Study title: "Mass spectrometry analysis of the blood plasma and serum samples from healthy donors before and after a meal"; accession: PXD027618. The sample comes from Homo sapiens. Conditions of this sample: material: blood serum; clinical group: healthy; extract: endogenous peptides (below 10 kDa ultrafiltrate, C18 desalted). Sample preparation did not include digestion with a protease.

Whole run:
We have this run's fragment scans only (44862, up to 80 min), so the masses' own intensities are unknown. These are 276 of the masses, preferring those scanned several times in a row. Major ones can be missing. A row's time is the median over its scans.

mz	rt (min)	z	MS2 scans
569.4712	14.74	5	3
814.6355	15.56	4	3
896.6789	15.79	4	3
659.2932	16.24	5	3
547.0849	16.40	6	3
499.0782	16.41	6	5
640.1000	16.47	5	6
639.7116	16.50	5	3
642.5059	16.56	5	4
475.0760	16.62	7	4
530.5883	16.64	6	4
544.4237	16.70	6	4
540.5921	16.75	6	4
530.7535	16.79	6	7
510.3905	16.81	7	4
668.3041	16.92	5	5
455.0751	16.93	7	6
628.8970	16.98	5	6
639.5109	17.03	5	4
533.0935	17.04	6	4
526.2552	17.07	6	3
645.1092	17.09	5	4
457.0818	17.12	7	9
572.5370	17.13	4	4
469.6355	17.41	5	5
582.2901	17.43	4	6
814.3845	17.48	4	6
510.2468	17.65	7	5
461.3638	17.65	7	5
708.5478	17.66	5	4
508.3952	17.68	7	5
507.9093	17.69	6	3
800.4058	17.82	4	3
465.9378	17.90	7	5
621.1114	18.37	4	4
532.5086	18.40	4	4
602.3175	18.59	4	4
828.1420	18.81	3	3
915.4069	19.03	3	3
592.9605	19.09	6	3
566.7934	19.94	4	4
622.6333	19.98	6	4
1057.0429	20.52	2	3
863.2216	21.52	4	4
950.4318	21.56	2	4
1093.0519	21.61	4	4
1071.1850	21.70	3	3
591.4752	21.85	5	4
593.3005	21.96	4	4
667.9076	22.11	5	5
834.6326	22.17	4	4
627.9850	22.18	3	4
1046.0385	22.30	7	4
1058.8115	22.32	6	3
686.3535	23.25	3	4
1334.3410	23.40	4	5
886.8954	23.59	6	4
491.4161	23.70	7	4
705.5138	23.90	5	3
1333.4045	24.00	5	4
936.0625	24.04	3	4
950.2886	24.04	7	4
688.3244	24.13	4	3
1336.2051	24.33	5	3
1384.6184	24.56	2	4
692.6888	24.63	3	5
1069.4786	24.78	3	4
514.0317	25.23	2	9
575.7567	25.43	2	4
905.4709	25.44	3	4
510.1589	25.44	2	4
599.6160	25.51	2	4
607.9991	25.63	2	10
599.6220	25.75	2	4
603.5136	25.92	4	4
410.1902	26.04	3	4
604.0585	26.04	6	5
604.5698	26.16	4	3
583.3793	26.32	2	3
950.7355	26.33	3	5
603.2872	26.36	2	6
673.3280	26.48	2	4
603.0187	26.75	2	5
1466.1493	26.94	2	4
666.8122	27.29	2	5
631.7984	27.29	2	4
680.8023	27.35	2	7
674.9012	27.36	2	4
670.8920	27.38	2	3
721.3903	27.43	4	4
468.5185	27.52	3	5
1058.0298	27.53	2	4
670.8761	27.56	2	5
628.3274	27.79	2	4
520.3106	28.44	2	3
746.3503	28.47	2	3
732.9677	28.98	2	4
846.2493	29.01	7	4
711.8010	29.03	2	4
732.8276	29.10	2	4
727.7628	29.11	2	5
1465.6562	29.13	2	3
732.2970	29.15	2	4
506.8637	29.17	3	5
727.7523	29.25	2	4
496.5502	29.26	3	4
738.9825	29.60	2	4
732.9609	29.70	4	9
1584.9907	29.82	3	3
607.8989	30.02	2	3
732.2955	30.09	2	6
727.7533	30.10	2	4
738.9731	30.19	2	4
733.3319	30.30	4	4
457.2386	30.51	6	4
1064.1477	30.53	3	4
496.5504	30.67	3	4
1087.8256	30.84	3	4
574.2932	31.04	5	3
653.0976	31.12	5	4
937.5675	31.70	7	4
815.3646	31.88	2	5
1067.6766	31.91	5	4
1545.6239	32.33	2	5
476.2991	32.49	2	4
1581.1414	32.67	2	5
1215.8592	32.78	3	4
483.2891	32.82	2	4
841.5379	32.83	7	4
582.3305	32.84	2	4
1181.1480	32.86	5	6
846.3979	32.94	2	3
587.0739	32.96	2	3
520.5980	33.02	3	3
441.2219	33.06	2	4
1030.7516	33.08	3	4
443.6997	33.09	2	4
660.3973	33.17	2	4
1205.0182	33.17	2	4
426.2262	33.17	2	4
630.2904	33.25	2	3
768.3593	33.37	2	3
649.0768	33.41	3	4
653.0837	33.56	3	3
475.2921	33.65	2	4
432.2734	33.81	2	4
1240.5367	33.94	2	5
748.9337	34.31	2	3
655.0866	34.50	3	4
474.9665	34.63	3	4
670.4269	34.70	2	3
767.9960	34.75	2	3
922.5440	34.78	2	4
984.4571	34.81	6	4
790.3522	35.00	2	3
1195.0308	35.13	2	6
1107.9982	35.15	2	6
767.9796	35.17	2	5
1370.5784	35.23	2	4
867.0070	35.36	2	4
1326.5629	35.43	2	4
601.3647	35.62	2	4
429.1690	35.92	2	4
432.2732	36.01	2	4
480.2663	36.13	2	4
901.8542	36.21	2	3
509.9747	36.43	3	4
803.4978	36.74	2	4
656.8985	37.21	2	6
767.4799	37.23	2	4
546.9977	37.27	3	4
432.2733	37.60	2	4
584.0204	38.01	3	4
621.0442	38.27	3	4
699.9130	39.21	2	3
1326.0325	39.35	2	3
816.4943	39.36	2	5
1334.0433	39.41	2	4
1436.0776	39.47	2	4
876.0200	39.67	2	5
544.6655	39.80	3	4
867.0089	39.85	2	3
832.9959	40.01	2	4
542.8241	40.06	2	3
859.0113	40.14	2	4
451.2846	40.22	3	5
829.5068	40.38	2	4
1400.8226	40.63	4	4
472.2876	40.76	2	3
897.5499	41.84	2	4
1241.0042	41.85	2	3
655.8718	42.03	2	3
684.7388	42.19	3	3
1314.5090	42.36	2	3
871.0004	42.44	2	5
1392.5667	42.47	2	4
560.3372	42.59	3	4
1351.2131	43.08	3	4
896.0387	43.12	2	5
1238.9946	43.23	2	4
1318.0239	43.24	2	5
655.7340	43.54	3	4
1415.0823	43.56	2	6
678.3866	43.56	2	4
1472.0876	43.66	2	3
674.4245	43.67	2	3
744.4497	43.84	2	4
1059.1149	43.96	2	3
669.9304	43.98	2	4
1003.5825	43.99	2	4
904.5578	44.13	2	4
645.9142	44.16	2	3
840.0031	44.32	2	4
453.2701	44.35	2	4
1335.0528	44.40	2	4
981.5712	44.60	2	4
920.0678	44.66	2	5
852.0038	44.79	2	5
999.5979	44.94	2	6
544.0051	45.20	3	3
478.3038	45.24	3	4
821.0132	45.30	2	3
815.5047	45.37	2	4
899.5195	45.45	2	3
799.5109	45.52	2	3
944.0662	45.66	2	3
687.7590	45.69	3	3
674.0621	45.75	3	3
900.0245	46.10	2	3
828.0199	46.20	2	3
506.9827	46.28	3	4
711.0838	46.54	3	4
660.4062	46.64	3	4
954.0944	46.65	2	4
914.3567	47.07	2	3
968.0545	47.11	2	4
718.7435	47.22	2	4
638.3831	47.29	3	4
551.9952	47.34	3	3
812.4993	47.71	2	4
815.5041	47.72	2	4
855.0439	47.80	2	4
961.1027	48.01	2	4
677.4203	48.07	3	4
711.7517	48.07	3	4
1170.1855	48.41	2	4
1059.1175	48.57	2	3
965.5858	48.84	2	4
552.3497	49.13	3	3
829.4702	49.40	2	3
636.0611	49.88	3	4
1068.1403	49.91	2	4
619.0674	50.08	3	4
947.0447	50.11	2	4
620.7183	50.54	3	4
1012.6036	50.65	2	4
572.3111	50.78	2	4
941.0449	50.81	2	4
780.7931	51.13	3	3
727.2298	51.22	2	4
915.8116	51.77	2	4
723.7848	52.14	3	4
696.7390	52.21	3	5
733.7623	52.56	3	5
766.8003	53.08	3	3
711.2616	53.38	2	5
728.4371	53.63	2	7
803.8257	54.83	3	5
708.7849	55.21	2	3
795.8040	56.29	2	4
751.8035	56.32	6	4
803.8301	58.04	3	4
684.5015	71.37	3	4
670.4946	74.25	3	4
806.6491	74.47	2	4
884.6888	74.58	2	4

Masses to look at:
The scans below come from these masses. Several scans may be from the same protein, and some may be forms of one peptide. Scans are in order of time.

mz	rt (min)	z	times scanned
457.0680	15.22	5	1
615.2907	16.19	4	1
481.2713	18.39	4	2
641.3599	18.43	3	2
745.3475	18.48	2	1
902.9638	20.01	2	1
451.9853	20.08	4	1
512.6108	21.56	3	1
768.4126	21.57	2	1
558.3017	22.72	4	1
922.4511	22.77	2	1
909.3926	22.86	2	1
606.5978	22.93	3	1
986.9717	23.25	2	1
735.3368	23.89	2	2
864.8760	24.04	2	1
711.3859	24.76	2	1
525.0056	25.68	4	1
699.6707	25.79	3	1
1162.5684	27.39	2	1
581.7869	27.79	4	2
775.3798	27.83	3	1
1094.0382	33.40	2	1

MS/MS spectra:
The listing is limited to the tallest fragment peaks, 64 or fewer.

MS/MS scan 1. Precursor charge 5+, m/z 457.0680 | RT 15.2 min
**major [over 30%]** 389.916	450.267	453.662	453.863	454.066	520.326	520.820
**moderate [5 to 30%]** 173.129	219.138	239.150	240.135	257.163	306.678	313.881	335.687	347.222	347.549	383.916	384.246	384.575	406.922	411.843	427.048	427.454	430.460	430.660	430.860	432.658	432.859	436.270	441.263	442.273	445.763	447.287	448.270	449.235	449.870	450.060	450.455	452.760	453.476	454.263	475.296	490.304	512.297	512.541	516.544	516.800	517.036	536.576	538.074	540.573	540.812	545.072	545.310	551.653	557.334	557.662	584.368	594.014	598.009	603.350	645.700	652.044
Likeliest peptide: VERREKIKKSLTSNHQKIS (prob. 90%)
From: Caveolae-associated protein 2 (CAVIN2, O95810)
Marked peaks:
219.138	y2
306.678	y5++
335.687	b5++
347.222	y3
389.916	b9+++
449.235	y8-NH3++
453.476	precursor-H2O^5
453.662	precursor-NH3^5
453.863	precursor-NH3^5 isotope
454.066	precursor-NH3^5 2nd isotope
454.263	precursor-NH3^5 3rd isotope
475.296	y4
490.304	b12+++
520.326	b8++
557.334	b14+++
584.368	b9++
645.700	b16+++

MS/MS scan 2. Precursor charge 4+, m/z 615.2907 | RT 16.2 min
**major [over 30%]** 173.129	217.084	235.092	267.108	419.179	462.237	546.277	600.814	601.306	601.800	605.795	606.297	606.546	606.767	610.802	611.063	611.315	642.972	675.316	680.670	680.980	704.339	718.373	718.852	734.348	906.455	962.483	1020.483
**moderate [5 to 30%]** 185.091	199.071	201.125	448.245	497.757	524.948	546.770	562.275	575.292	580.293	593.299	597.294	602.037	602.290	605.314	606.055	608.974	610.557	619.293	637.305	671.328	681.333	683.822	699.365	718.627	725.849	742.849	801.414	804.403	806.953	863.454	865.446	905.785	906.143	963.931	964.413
Likeliest peptide: KVREGESHAENETKSEDLPSSE (prob. 90%)
From: Caveolae-associated protein 2 (CAVIN2, O95810)
Marked peaks:
217.084	y2-H2O
235.092	y2
419.179	y4
462.237	b8++
497.757	b9++
562.275	b10++
619.293	b11++
642.972	b17+++
675.316	b12-NH3++
680.670	b18+++
683.822	b12++
699.365	b6
734.348	b13++
906.455	b8-NH3
963.931	b17++
964.413	y18-H2O++
1020.483	b18++

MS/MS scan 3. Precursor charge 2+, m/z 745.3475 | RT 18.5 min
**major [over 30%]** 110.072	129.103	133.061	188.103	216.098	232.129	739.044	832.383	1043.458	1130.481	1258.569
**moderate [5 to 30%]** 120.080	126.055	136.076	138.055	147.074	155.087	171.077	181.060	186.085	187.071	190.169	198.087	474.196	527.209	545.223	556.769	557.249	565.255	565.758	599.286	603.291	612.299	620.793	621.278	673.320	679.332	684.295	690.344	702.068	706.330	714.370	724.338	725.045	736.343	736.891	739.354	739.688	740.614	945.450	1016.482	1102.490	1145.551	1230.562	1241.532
Likeliest peptide: NTEEAIRDNSQVN (prob. 99%)
From: Caveolae-associated protein 2 (CAVIN2, O95810)
Marked peaks:
133.061	y1
188.103	a2
198.087	b2-H2O
216.098	b2
232.129	y2
527.209	b5-H2O
545.223	b5
557.249	b10-NH3++
565.758	b10++
620.793	b11-H2O++
621.278	b11-NH3++
679.332	b12++
736.343	precursor-H2O++
832.383	y7
1043.458	b9
1145.551	y10
1241.532	b11-NH3
1258.569	b11

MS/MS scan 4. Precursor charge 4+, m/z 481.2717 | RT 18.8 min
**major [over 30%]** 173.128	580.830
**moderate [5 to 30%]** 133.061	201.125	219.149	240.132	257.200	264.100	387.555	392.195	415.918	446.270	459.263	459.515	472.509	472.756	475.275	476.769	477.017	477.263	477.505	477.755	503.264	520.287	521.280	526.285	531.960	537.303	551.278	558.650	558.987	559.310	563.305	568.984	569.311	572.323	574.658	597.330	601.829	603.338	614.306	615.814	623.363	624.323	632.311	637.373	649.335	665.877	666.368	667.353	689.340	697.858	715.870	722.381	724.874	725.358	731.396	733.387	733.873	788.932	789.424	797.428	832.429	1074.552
Likeliest peptide: SLKKAFSRQNIEKKMN (prob. 99%)
From: Caveolae-associated protein 2 (CAVIN2, O95810)
Marked peaks:
133.061	y1
173.128	a2
201.125	b2
264.100	y2
387.555	b10+++
392.195	y3
459.515	y15++++
476.769	precursor-H2O++++
477.017	precursor-NH3++++
503.264	y4-NH3
520.287	y4
531.960	y13+++
572.323	b10-NH3++
574.658	y14+++
580.830	b10++
597.330	b15+++
615.814	y10-NH3++
624.323	y10++
632.311	y5-NH3
637.373	b11++
649.335	y5
689.340	y11-NH3++
697.858	y11++
724.874	y12-NH3++
733.387	y12++
788.932	y13-NH3++
797.428	y13++

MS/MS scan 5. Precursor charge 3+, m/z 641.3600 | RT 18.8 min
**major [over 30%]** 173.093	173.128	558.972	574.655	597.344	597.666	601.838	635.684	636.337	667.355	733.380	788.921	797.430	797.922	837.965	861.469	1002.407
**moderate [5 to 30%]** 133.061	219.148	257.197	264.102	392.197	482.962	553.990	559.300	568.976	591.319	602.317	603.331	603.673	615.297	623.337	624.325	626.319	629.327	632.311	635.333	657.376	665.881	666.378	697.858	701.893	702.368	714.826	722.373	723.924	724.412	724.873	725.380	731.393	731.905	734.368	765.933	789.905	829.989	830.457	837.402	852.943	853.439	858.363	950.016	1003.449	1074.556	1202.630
The same neutral mass as scan 4, in a different charge state and at about the same time. Recurring here: that scan's y1, y2, y3, y10++, y11++, y12++, y13++ and y14+++.
Likeliest peptide: SLKKAFSRQNIEKKMN (prob. 99%)
From: Caveolae-associated protein 2 (CAVIN2, O95810)
Marked peaks:
133.061	y1
173.128	a2
264.102	y2
392.197	y3
574.655	y14+++
624.325	y10++
632.311	y5-NH3
635.684	precursor-NH3+++
697.858	y11++
701.893	b12++
724.873	y12-NH3++
725.380	y12-NH3++ isotope
733.380	y12++
765.933	b13++
788.921	y13-NH3++
797.430	y13++
829.989	b14++
861.469	y14++

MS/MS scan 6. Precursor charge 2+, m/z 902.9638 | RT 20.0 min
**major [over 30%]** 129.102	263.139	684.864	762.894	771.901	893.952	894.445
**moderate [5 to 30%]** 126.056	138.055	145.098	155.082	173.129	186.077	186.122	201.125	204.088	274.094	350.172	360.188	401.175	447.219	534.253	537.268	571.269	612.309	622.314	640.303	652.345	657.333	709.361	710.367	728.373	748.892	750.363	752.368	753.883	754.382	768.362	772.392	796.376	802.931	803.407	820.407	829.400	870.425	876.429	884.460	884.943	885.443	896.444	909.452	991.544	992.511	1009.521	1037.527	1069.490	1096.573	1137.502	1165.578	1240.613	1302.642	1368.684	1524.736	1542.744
Likeliest peptide: SLTSNHQKISSGKSSPF (prob. 99%)
From: Caveolae-associated protein 2 (CAVIN2, O95810)
Marked peaks:
173.129	a2
186.122	int(GK)
201.125	b2
263.139	y2
350.172	y3
360.188	int(SSGK)
612.309	b12-NH3++
622.314	y6
640.303	b6
684.864	b13++
709.361	y7
728.373	b14++
750.363	b7-H2O
752.368	y14++
762.894	b15-H2O++
768.362	b7
771.901	b15++
796.376	y8
820.407	b16++
893.952	precursor-H2O++
894.445	precursor-NH3++
896.444	b8
909.452	y9
991.544	b9-H2O
992.511	b9-NH3
1096.573	b10
1165.578	b11-H2O
1240.613	b12

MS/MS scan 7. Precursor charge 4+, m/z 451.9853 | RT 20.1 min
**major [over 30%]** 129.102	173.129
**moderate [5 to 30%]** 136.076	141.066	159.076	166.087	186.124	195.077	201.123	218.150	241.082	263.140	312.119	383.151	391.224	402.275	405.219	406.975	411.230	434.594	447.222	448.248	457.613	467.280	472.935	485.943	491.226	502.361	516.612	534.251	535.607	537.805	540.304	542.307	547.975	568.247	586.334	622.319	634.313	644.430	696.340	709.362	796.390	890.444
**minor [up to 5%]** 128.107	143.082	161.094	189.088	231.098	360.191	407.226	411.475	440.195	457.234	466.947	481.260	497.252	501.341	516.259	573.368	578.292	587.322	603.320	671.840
Same neutral mass as scan 6, at another charge and at about the same time. Shared peaks include that scan's b2, y2, y6, y7 and y8.
Likeliest peptide: SLTSNHQKISSGKSSPF (prob. 90%)
From: Caveolae-associated protein 2 (CAVIN2, O95810)
Marked peaks:
166.087	y1
173.129	a2
201.123	b2
263.140	y2
360.191	int(SSGK)
535.607	y15+++
622.319	y6
709.362	y7
796.390	y8

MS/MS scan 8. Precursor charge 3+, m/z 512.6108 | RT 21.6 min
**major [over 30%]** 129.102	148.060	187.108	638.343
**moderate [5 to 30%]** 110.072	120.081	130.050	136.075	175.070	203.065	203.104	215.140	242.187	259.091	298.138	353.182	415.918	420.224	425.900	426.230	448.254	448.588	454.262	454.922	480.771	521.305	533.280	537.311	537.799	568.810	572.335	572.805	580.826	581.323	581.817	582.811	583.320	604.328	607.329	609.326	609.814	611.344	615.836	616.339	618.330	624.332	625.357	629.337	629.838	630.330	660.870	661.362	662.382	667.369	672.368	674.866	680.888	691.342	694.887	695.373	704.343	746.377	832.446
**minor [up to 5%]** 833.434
Likeliest peptide: DSLKKAFSRQNIE (prob. 99%)
From: Caveolae-associated protein 2 (CAVIN2, O95810)
Marked peaks:
120.081	imm F
130.050	y1-H2O
148.060	y1
175.070	a2
203.065	b2
298.138	b3-H2O
426.230	b4-H2O
572.335	b5
572.805	b10-NH3++
581.323	b10++
629.337	b11-H2O++
629.838	b11-NH3++
638.343	b11++
694.887	b12++
746.377	y6

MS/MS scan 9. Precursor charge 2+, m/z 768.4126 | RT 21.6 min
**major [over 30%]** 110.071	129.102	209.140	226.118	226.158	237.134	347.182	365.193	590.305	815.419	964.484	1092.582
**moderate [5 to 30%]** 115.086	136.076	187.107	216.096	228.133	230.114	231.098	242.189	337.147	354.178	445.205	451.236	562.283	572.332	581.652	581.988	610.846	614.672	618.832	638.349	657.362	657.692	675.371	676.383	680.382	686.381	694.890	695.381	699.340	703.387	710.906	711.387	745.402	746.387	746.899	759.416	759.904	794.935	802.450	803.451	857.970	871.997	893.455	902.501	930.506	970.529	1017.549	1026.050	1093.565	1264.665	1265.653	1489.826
The same neutral mass as scan 8, in a different charge state and at about the same time. The peaks in common include that scan's b11++, b12++ and y6.
Likeliest peptide: DSLKKAFSRQNIE (prob. 90%)
From: Caveolae-associated protein 2 (CAVIN2, O95810)
Marked peaks:
610.846	y10++
638.349	b11++
686.381	b12-NH3++
694.890	b12++
710.906	y12++
746.387	y6
759.416	precursor-H2O++
759.904	precursor-NH3++
893.455	y7
964.484	y8
1092.582	y9

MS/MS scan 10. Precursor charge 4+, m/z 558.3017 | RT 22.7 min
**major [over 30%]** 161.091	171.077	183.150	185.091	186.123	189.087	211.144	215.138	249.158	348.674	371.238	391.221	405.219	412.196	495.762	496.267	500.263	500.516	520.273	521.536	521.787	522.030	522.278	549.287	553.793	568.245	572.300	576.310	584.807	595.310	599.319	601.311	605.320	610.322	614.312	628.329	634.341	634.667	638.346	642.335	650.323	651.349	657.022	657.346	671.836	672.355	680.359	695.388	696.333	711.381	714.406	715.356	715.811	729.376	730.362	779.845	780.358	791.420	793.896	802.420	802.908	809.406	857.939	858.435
Likeliest peptide: TSNHQKISSGKSSPFKVSPLT (prob. 99%)
From: Caveolae-associated protein 2 (CAVIN2, O95810)
Marked peaks:
161.091	a2
171.077	b2-H2O
189.087	b2
215.138	y2-H2O
348.674	b6++
405.219	b7++
553.793	precursor-H2O++++
568.245	b5
572.300	b16+++
584.807	b11++
605.320	b17+++
628.329	b12++
634.341	b18+++
671.836	b13++
696.333	b6
711.381	y14++
791.420	b7-H2O
793.896	b15++
857.939	b16++
858.435	b16++ isotope

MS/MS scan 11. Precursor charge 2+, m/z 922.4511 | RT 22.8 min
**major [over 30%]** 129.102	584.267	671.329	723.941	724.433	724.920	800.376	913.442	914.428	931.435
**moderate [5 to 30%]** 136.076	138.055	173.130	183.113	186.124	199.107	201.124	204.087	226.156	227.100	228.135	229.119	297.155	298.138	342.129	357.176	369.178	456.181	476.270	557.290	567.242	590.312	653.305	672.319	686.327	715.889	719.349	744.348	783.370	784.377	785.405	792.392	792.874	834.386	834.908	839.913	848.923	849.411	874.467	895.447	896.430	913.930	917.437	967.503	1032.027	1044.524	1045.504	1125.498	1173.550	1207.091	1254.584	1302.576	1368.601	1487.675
Likeliest peptide: GAVEGKEELPDENKSLE (prob. 99%)
From: Caveolae-associated protein 2 (CAVIN2, O95810)
Marked peaks:
173.130	int(SL-CO)
183.113	int(SL-H2O)
186.124	int(GK)
201.124	int(SL)
228.135	b3
229.119	int(VE)
342.129	int(PDE)
357.176	b4
476.270	y4
584.267	int(PDENK)
590.312	y5
671.329	b7
719.349	y6
783.370	b15-H2O++
792.392	b15++
800.376	b8
834.386	y7
839.913	b16-H2O++
848.923	b16++
849.411	y15-H2O++
895.447	b9-H2O
896.430	b9-NH3
913.442	precursor-H2O++
913.930	precursor-NH3++
914.428	y8-NH3
931.435	y8
1044.524	y9
1173.550	y10
1254.584	b12
1368.601	b13

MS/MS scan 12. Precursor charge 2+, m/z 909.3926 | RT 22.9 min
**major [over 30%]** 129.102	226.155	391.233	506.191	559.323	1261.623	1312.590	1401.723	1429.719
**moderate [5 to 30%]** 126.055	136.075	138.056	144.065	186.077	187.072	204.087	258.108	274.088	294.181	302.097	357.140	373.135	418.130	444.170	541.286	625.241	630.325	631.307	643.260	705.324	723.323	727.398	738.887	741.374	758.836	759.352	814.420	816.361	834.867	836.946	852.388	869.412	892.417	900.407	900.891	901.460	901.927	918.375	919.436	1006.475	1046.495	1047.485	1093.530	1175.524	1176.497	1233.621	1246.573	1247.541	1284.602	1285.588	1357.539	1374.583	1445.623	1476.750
Likeliest peptide: GEDAAQAEKFQHPGSDM (prob. 99%)
From: Caveolae-associated protein 2 (CAVIN2, O95810)
Marked peaks:
187.072	b2
258.108	int(DAA)
302.097	b3
357.140	int(PGSD)
373.135	b4
444.170	b5
506.191	y5
541.286	int(KFQH)
625.241	y6-H2O
643.260	b7
705.324	b13++
723.323	y13++
758.836	y14++
816.361	y15++
834.867	b16++
900.407	b9
900.891	precursor-NH3++
918.375	y8
1047.485	b10
1175.524	b11
1246.573	y11
1284.602	a12
1312.590	b12
1374.583	y12
1445.623	y13

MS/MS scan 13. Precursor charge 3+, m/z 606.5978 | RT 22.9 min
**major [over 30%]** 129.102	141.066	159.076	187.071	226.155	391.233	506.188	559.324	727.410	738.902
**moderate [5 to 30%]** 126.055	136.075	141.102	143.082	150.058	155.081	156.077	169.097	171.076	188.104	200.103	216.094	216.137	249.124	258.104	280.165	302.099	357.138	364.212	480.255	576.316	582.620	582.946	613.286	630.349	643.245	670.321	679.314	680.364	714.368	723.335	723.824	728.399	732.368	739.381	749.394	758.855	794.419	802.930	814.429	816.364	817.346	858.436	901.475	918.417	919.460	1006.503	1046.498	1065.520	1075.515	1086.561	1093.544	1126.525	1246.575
Same neutral mass as scan 12, at another charge and at about the same time. Shared peaks include that scan's b2, b3, y5, y11, y13++ and y15++.
Likeliest peptide: GEDAAQAEKFQHPGSDM (prob. 90%)
From: Caveolae-associated protein 2 (CAVIN2, O95810)
Marked peaks:
150.058	y1
159.076	a2
187.071	b2
302.099	b3
506.188	y5
643.245	y6
723.335	y13++
758.855	y14++
816.364	y15++
1246.575	y11
Likely co-fragmented peptide: NTQPRGPPASSPAPAPKF, 3+, precursor 607.32. Ions: y3 391.233, y5 559.324, y7 727.410, y9 901.475, b10 1006.503, b11 1093.544

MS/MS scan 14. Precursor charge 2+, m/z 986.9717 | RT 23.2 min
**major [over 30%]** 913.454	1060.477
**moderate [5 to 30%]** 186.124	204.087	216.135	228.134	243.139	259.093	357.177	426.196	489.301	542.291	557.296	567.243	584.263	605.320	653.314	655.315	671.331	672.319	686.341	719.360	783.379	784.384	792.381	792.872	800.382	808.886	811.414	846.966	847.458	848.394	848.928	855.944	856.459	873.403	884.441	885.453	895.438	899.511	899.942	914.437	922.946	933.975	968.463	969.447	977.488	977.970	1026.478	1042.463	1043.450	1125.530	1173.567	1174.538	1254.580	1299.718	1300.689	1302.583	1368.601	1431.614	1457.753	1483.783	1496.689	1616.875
Compared with scan 11, the neutral mass is about 129.04 Da heavier. Recurring here: that scan's b3, b4, b7, b8, b12, b13, b15++ and b16++. Moved by the same mass: that scan's y4 to 605.320 (y5 here), y5 to 719.360 (y6 here), y6 to 848.394 (y7 here), y8 to 1060.477 (y9 here), y9 to 1173.567 (y10 here).
Likeliest peptide: GAVEGKEELPDENKSLEE (prob. 99%)
From: Caveolae-associated protein 2 (CAVIN2, O95810)
Marked peaks:
186.124	int(GK)
216.135	int(KS)
228.134	b3
259.093	y2-H2O
357.177	b4
542.291	b6
584.263	int(PDENK)
605.320	y5
653.314	b7-H2O
671.331	b7
719.360	y6
783.379	b15-H2O++
792.381	b15++
800.382	b8
808.886	y14++
848.394	y7
848.928	b16++
873.403	y15++
895.438	b9-H2O
913.454	b9
914.437	y16-NH3++
922.946	y16++
977.970	precursor-H2O++
1042.463	y9-H2O
1043.450	y9-NH3
1060.477	y9
1125.530	b11
1173.567	y10
1254.580	b12
1302.583	y11
1368.601	b13

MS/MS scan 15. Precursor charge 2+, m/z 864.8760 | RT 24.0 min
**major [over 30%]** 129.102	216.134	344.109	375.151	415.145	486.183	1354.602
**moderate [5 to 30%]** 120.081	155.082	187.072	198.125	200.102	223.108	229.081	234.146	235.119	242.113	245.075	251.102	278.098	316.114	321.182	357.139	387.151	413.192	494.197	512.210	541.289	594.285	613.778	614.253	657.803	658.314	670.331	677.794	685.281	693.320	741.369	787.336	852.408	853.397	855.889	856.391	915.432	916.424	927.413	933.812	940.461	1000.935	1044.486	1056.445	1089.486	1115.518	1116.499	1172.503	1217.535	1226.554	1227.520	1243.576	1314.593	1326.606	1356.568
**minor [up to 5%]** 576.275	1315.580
Likeliest peptide: (ac)-GEDAAQAEKFQHPGSD (prob. 99%)
From: Caveolae-associated protein 2 (CAVIN2, O95810)
Marked peaks:
120.081	imm F
155.082	int(PG)
187.072	int(DA)
200.102	int(AQ)
229.081	b2
235.119	int(HP)
242.113	int(PGS)
245.075	int(ED)
278.098	y3
316.114	a3
344.109	b3
357.139	y4-H2O
375.151	y4
387.151	a4
413.192	int(FQH)
415.145	b4
486.183	b5
494.197	y5-H2O
512.210	y5
541.289	int(KFQH)
613.778	y11-NH3++
614.253	b6
657.803	y12++
677.794	b12++
685.281	b7
693.320	y13++
787.336	y7
915.432	y8
1044.486	y9
1089.486	b10
1115.518	y10
1217.535	b11
1226.554	y11-NH3
1243.576	y11
1314.593	y12
1326.606	a12
1354.602	b12

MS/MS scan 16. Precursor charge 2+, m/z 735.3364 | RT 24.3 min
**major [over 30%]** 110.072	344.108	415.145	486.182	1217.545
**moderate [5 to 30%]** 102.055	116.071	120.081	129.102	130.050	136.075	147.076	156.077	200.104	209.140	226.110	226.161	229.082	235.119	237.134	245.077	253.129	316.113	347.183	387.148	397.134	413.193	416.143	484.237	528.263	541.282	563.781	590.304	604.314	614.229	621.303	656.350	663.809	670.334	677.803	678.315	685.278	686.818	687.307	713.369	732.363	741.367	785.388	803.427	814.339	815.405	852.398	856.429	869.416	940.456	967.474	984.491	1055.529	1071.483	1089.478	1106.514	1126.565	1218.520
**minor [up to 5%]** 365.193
Against scan 15, this peptide measures about 259.08 Da lighter. Shared peaks include scan 15's b2, b3, b4, b5, b7, b10, b11 and b12++. Moved by the same mass: that scan's y4 to 116.071 (y1 here), y5 to 253.129 (y2 here), y7 to 528.263 (y4 here), y8 to 656.350 (y5 here), y10 to 856.429 (y7 here).
Likeliest peptide: (ac)-GEDAAQAEKFQHP (prob. 99%)
From: Caveolae-associated protein 2 (CAVIN2, O95810)
Marked peaks:
102.055	imm E
110.072	imm H
116.071	y1
120.081	imm F
200.104	int(AQ)
229.082	b2
235.119	y2-H2O
245.077	int(ED)
253.129	y2
316.113	a3
344.108	b3
387.148	a4
397.134	b4-H2O
413.193	int(FQH)
415.145	b4
484.237	y8-NH3++
486.182	b5
528.263	y4
563.781	y10++
621.303	y11++
656.350	y5
677.803	b12++
685.278	b7
785.388	y6
856.429	y7
967.474	y8-NH3
984.491	y8
1055.529	y9
1071.483	b10-H2O
1089.478	b10
1126.565	y10
1217.545	b11

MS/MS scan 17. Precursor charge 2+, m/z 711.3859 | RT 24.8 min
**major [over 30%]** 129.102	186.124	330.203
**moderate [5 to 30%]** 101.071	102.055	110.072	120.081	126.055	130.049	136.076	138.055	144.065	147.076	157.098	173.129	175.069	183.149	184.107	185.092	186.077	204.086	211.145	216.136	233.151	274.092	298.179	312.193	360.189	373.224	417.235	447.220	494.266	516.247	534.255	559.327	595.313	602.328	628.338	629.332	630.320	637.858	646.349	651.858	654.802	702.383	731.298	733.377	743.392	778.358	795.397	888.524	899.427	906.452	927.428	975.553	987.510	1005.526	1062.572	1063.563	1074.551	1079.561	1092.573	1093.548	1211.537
Likeliest peptide: SSGKSSPFKVSPLT (prob. 99%)
From: Caveolae-associated protein 2 (CAVIN2, O95810)
Marked peaks:
102.055	y1-H2O
120.081	imm F
147.076	a2
175.069	b2
233.151	y2
298.179	int(SPL)
312.193	y3-H2O
330.203	y3
360.189	b4
373.224	int(PFK)
417.235	y4
447.220	b5
494.266	b10-H2O++
516.247	b6-H2O
534.255	b6
559.327	int(PFKVS)
595.313	b12++
651.858	b13++
702.383	precursor-H2O++
778.358	b8
888.524	y8
906.452	b9
975.553	y9
987.510	b10-H2O
1005.526	b10
1062.572	y10
1074.551	b11-H2O
1092.573	b11

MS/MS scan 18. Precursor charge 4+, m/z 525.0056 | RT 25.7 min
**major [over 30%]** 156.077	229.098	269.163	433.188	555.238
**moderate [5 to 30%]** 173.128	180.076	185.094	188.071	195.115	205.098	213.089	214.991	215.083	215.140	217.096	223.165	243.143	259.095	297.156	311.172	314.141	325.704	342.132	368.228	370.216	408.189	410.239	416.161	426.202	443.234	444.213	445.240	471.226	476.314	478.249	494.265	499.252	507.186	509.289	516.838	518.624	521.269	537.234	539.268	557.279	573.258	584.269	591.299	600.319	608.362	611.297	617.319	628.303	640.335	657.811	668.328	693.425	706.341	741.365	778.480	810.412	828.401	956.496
Likeliest peptide: EGKEELPDENKSLEETLH (prob. 99%)
From: Caveolae-associated protein 2 (CAVIN2, O95810)
Marked peaks:
156.077	y1
185.094	int(PD-CO)
213.089	int(PD)
215.140	int(TL)
259.095	int(EE)
269.163	y2
297.156	b3-H2O
342.132	int(PDE)
370.216	y3
426.202	b4-H2O
444.213	b4
471.226	y12+++
499.252	y4
555.238	b5-H2O
573.258	b5
584.269	int(PDENK)
591.299	y10-H2O++
628.303	y5
657.811	y11++
668.328	b6-H2O
706.341	y12++
741.365	y6
810.412	y7-H2O
828.401	y7
956.496	y8

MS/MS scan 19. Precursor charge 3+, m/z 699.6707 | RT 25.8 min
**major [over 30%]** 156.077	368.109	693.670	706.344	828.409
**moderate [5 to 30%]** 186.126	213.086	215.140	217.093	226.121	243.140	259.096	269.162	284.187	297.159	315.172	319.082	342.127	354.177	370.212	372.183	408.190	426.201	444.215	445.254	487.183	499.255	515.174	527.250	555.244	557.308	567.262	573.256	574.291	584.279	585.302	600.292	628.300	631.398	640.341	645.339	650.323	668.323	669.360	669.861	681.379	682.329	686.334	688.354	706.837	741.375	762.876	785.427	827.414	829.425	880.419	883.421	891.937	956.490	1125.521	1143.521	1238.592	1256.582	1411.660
The same neutral mass as scan 18, at another charge and at about the same time. The peaks in common include scan 18's y2, y3, y4, y5, y6, y7, y8 and y12++.
Likeliest peptide: EGKEELPDENKSLEETLH (prob. 99%)
From: Caveolae-associated protein 2 (CAVIN2, O95810)
Marked peaks:
156.077	y1
186.126	int(GK)
215.140	int(TL)
259.096	int(EE)
269.162	y2
297.159	b3-H2O
315.172	b3
370.212	y3
426.201	b4-H2O
444.215	b4
499.255	y4
555.244	b5-H2O
573.256	b5
600.292	y10++
628.300	y5
668.323	b6-H2O
686.334	b6
693.670	precursor-H2O+++
706.344	y12++
741.375	y6
762.876	y13++
827.414	y14++
828.409	y7
880.419	b8-H2O
883.421	y15-NH3++
891.937	y15++
956.490	y8
1411.660	y12

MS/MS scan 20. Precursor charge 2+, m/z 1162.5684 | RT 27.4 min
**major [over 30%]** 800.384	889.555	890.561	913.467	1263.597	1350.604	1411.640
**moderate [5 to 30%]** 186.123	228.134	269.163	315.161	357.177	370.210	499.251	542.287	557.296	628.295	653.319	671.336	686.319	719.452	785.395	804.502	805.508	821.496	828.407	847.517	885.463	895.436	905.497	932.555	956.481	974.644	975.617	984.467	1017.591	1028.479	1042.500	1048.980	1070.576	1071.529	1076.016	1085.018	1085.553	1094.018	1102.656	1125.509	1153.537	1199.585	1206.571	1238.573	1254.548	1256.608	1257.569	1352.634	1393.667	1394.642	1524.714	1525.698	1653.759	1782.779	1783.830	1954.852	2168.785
Compared with scan 18, the neutral mass is about 227.13 Da heavier. Recurring here: that scan's y2, y3, y4, y5 and y7. Moved by the same mass: scan 18's b4 to 671.336 (b7 here), b5 to 800.384 (b8 here).
Likeliest peptide: GAVEGKEELPDENKSLEETLH (prob. 99%)
From: Caveolae-associated protein 2 (CAVIN2, O95810)
Marked peaks:
228.134	b3
269.163	y2
357.177	b4
370.210	y3
499.251	y4
542.287	b6
628.295	y5
653.319	b7-H2O
671.336	b7
800.384	b8
828.407	y7
885.463	a9
895.436	b9-H2O
913.467	b9
984.467	y17++
1028.479	b19++
1076.016	b20-H2O++
1085.018	b20++
1199.585	y10
1350.604	b13-H2O
1393.667	y12-H2O
1394.642	y12-NH3

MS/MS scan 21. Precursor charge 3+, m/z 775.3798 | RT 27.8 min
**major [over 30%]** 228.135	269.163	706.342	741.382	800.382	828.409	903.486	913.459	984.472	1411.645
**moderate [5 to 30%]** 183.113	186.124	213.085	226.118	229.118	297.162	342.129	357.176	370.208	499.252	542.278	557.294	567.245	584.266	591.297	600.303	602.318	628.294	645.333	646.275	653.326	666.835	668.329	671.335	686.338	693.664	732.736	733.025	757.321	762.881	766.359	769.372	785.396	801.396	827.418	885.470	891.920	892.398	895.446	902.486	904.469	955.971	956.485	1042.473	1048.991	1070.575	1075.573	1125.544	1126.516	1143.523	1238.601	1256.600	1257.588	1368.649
Same neutral mass as scan 20, in a different charge state and at about the same time. Shared peaks include that scan's b8, b9, y2, y3, y4, y5, y7 and y17++.
Likeliest peptide: GAVEGKEELPDENKSLEETLH (prob. 99%)
From: Caveolae-associated protein 2 (CAVIN2, O95810)
Marked peaks:
186.124	int(GK)
213.085	int(PD)
228.135	b3
229.118	int(VE)
269.163	y2
342.129	int(PDE)
357.176	b4
370.208	y3
499.252	y4
584.266	int(PDENK)
591.297	y10-H2O++
600.303	y10++
628.294	y5
653.326	b7-H2O
671.335	b7
706.342	y12++
741.382	y6
762.881	y13++
769.372	precursor-H2O+++
800.382	b8
827.418	y14++
828.409	y7
885.470	a9
891.920	y15++
895.446	b9-H2O
913.459	b9
955.971	y16++
984.472	y17++
1048.991	y18++
1125.544	b11
1368.649	b13
1411.645	y12

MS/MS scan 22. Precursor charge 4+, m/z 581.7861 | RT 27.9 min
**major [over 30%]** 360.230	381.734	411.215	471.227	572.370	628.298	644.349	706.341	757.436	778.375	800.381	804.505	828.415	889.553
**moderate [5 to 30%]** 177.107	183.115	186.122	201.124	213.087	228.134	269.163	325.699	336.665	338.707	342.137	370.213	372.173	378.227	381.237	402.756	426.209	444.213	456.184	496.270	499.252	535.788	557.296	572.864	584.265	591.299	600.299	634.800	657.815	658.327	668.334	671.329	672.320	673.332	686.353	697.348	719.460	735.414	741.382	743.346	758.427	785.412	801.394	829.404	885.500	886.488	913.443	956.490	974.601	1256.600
Same neutral mass as scan 21, in a different charge state and at about the same time. The peaks in common include scan 21's y2, y3, y4, y5, y6, y7, y10++ and y12++.
Likeliest peptide: GAVEGKEELPDENKSLEETLH (prob. 99%)
From: Caveolae-associated protein 2 (CAVIN2, O95810)
Marked peaks:
228.134	b3
269.163	y2
370.213	y3
444.213	int(EGKE)
471.227	y12+++
499.252	y4
535.788	y9++
591.299	y10-H2O++
600.299	y10++
628.298	y5
657.815	y11++
671.329	b7
706.341	y12++
741.382	y6
800.381	b8
828.415	y7
913.443	b17++
956.490	y8

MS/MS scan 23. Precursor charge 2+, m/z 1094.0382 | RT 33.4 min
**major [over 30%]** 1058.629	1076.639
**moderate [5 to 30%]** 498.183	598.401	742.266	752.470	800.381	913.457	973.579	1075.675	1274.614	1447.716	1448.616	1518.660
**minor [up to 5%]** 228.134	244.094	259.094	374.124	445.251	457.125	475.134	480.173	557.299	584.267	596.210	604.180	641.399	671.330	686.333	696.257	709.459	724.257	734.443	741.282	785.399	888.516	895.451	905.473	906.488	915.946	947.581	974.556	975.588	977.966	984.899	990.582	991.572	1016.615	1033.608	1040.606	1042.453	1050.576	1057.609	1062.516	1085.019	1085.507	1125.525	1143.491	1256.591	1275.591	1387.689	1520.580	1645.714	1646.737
Compared with scan 22, this peptide measures about 137.05 Da lighter. Shared peaks include scan 22's b3, b7 and b8.
Likeliest peptide: GAVEGKEELPDENKSLEETL (prob. 90%)
From: Caveolae-associated protein 2 (CAVIN2, O95810)
Marked peaks:
228.134	b3
671.330	b7
800.381	b8
895.451	b9-H2O
913.457	b9
915.946	y16++
977.966	b18++
1062.516	y9
1085.019	precursor-H2O++
1085.507	precursor-NH3++
1125.525	b11
1256.591	y11-H2O
1274.614	y11
1387.689	y12

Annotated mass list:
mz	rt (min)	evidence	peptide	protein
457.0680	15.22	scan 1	VERREKIKKSLTSNHQKIS	CAVIN2
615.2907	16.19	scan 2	KVREGESHAENETKSEDLPSSE	CAVIN2
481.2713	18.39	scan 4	SLKKAFSRQNIEKKMN	CAVIN2
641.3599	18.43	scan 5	SLKKAFSRQNIEKKMN	CAVIN2
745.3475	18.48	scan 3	NTEEAIRDNSQVN	CAVIN2
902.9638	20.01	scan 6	SLTSNHQKISSGKSSPF	CAVIN2
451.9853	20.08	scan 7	SLTSNHQKISSGKSSPF	CAVIN2
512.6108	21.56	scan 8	DSLKKAFSRQNIE	CAVIN2
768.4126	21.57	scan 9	DSLKKAFSRQNIE	CAVIN2
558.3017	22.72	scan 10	TSNHQKISSGKSSPFKVSPLT	CAVIN2
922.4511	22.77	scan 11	GAVEGKEELPDENKSLE	CAVIN2
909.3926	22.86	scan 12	GEDAAQAEKFQHPGSDM	CAVIN2
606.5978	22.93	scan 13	GEDAAQAEKFQHPGSDM	CAVIN2
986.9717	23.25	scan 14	GAVEGKEELPDENKSLEE	CAVIN2
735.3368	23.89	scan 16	(ac)-GEDAAQAEKFQHP	CAVIN2
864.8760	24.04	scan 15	(ac)-GEDAAQAEKFQHPGSD	CAVIN2
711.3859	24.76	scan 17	SSGKSSPFKVSPLT	CAVIN2
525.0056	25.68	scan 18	EGKEELPDENKSLEETLH	CAVIN2
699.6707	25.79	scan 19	EGKEELPDENKSLEETLH	CAVIN2
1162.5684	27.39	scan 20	GAVEGKEELPDENKSLEETLH	CAVIN2
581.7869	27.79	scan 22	GAVEGKEELPDENKSLEETLH	CAVIN2
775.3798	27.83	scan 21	GAVEGKEELPDENKSLEETLH	CAVIN2
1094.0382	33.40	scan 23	GAVEGKEELPDENKSLEETL	CAVIN2

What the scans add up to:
- Scans 1, 2, 3, 4, 5, 6, 7, 8, 9, 10, 11, 12, 13, 14, 15, 16, 17, 18, 19, 20, 21, 22 and 23: 16 peptides of Caveolae-associated protein 2 (CAVIN2, O95810). These scans cover residues 2-18, 42-54, 178-198, 240-256, 265-296 and 301-322 of its 425 residues.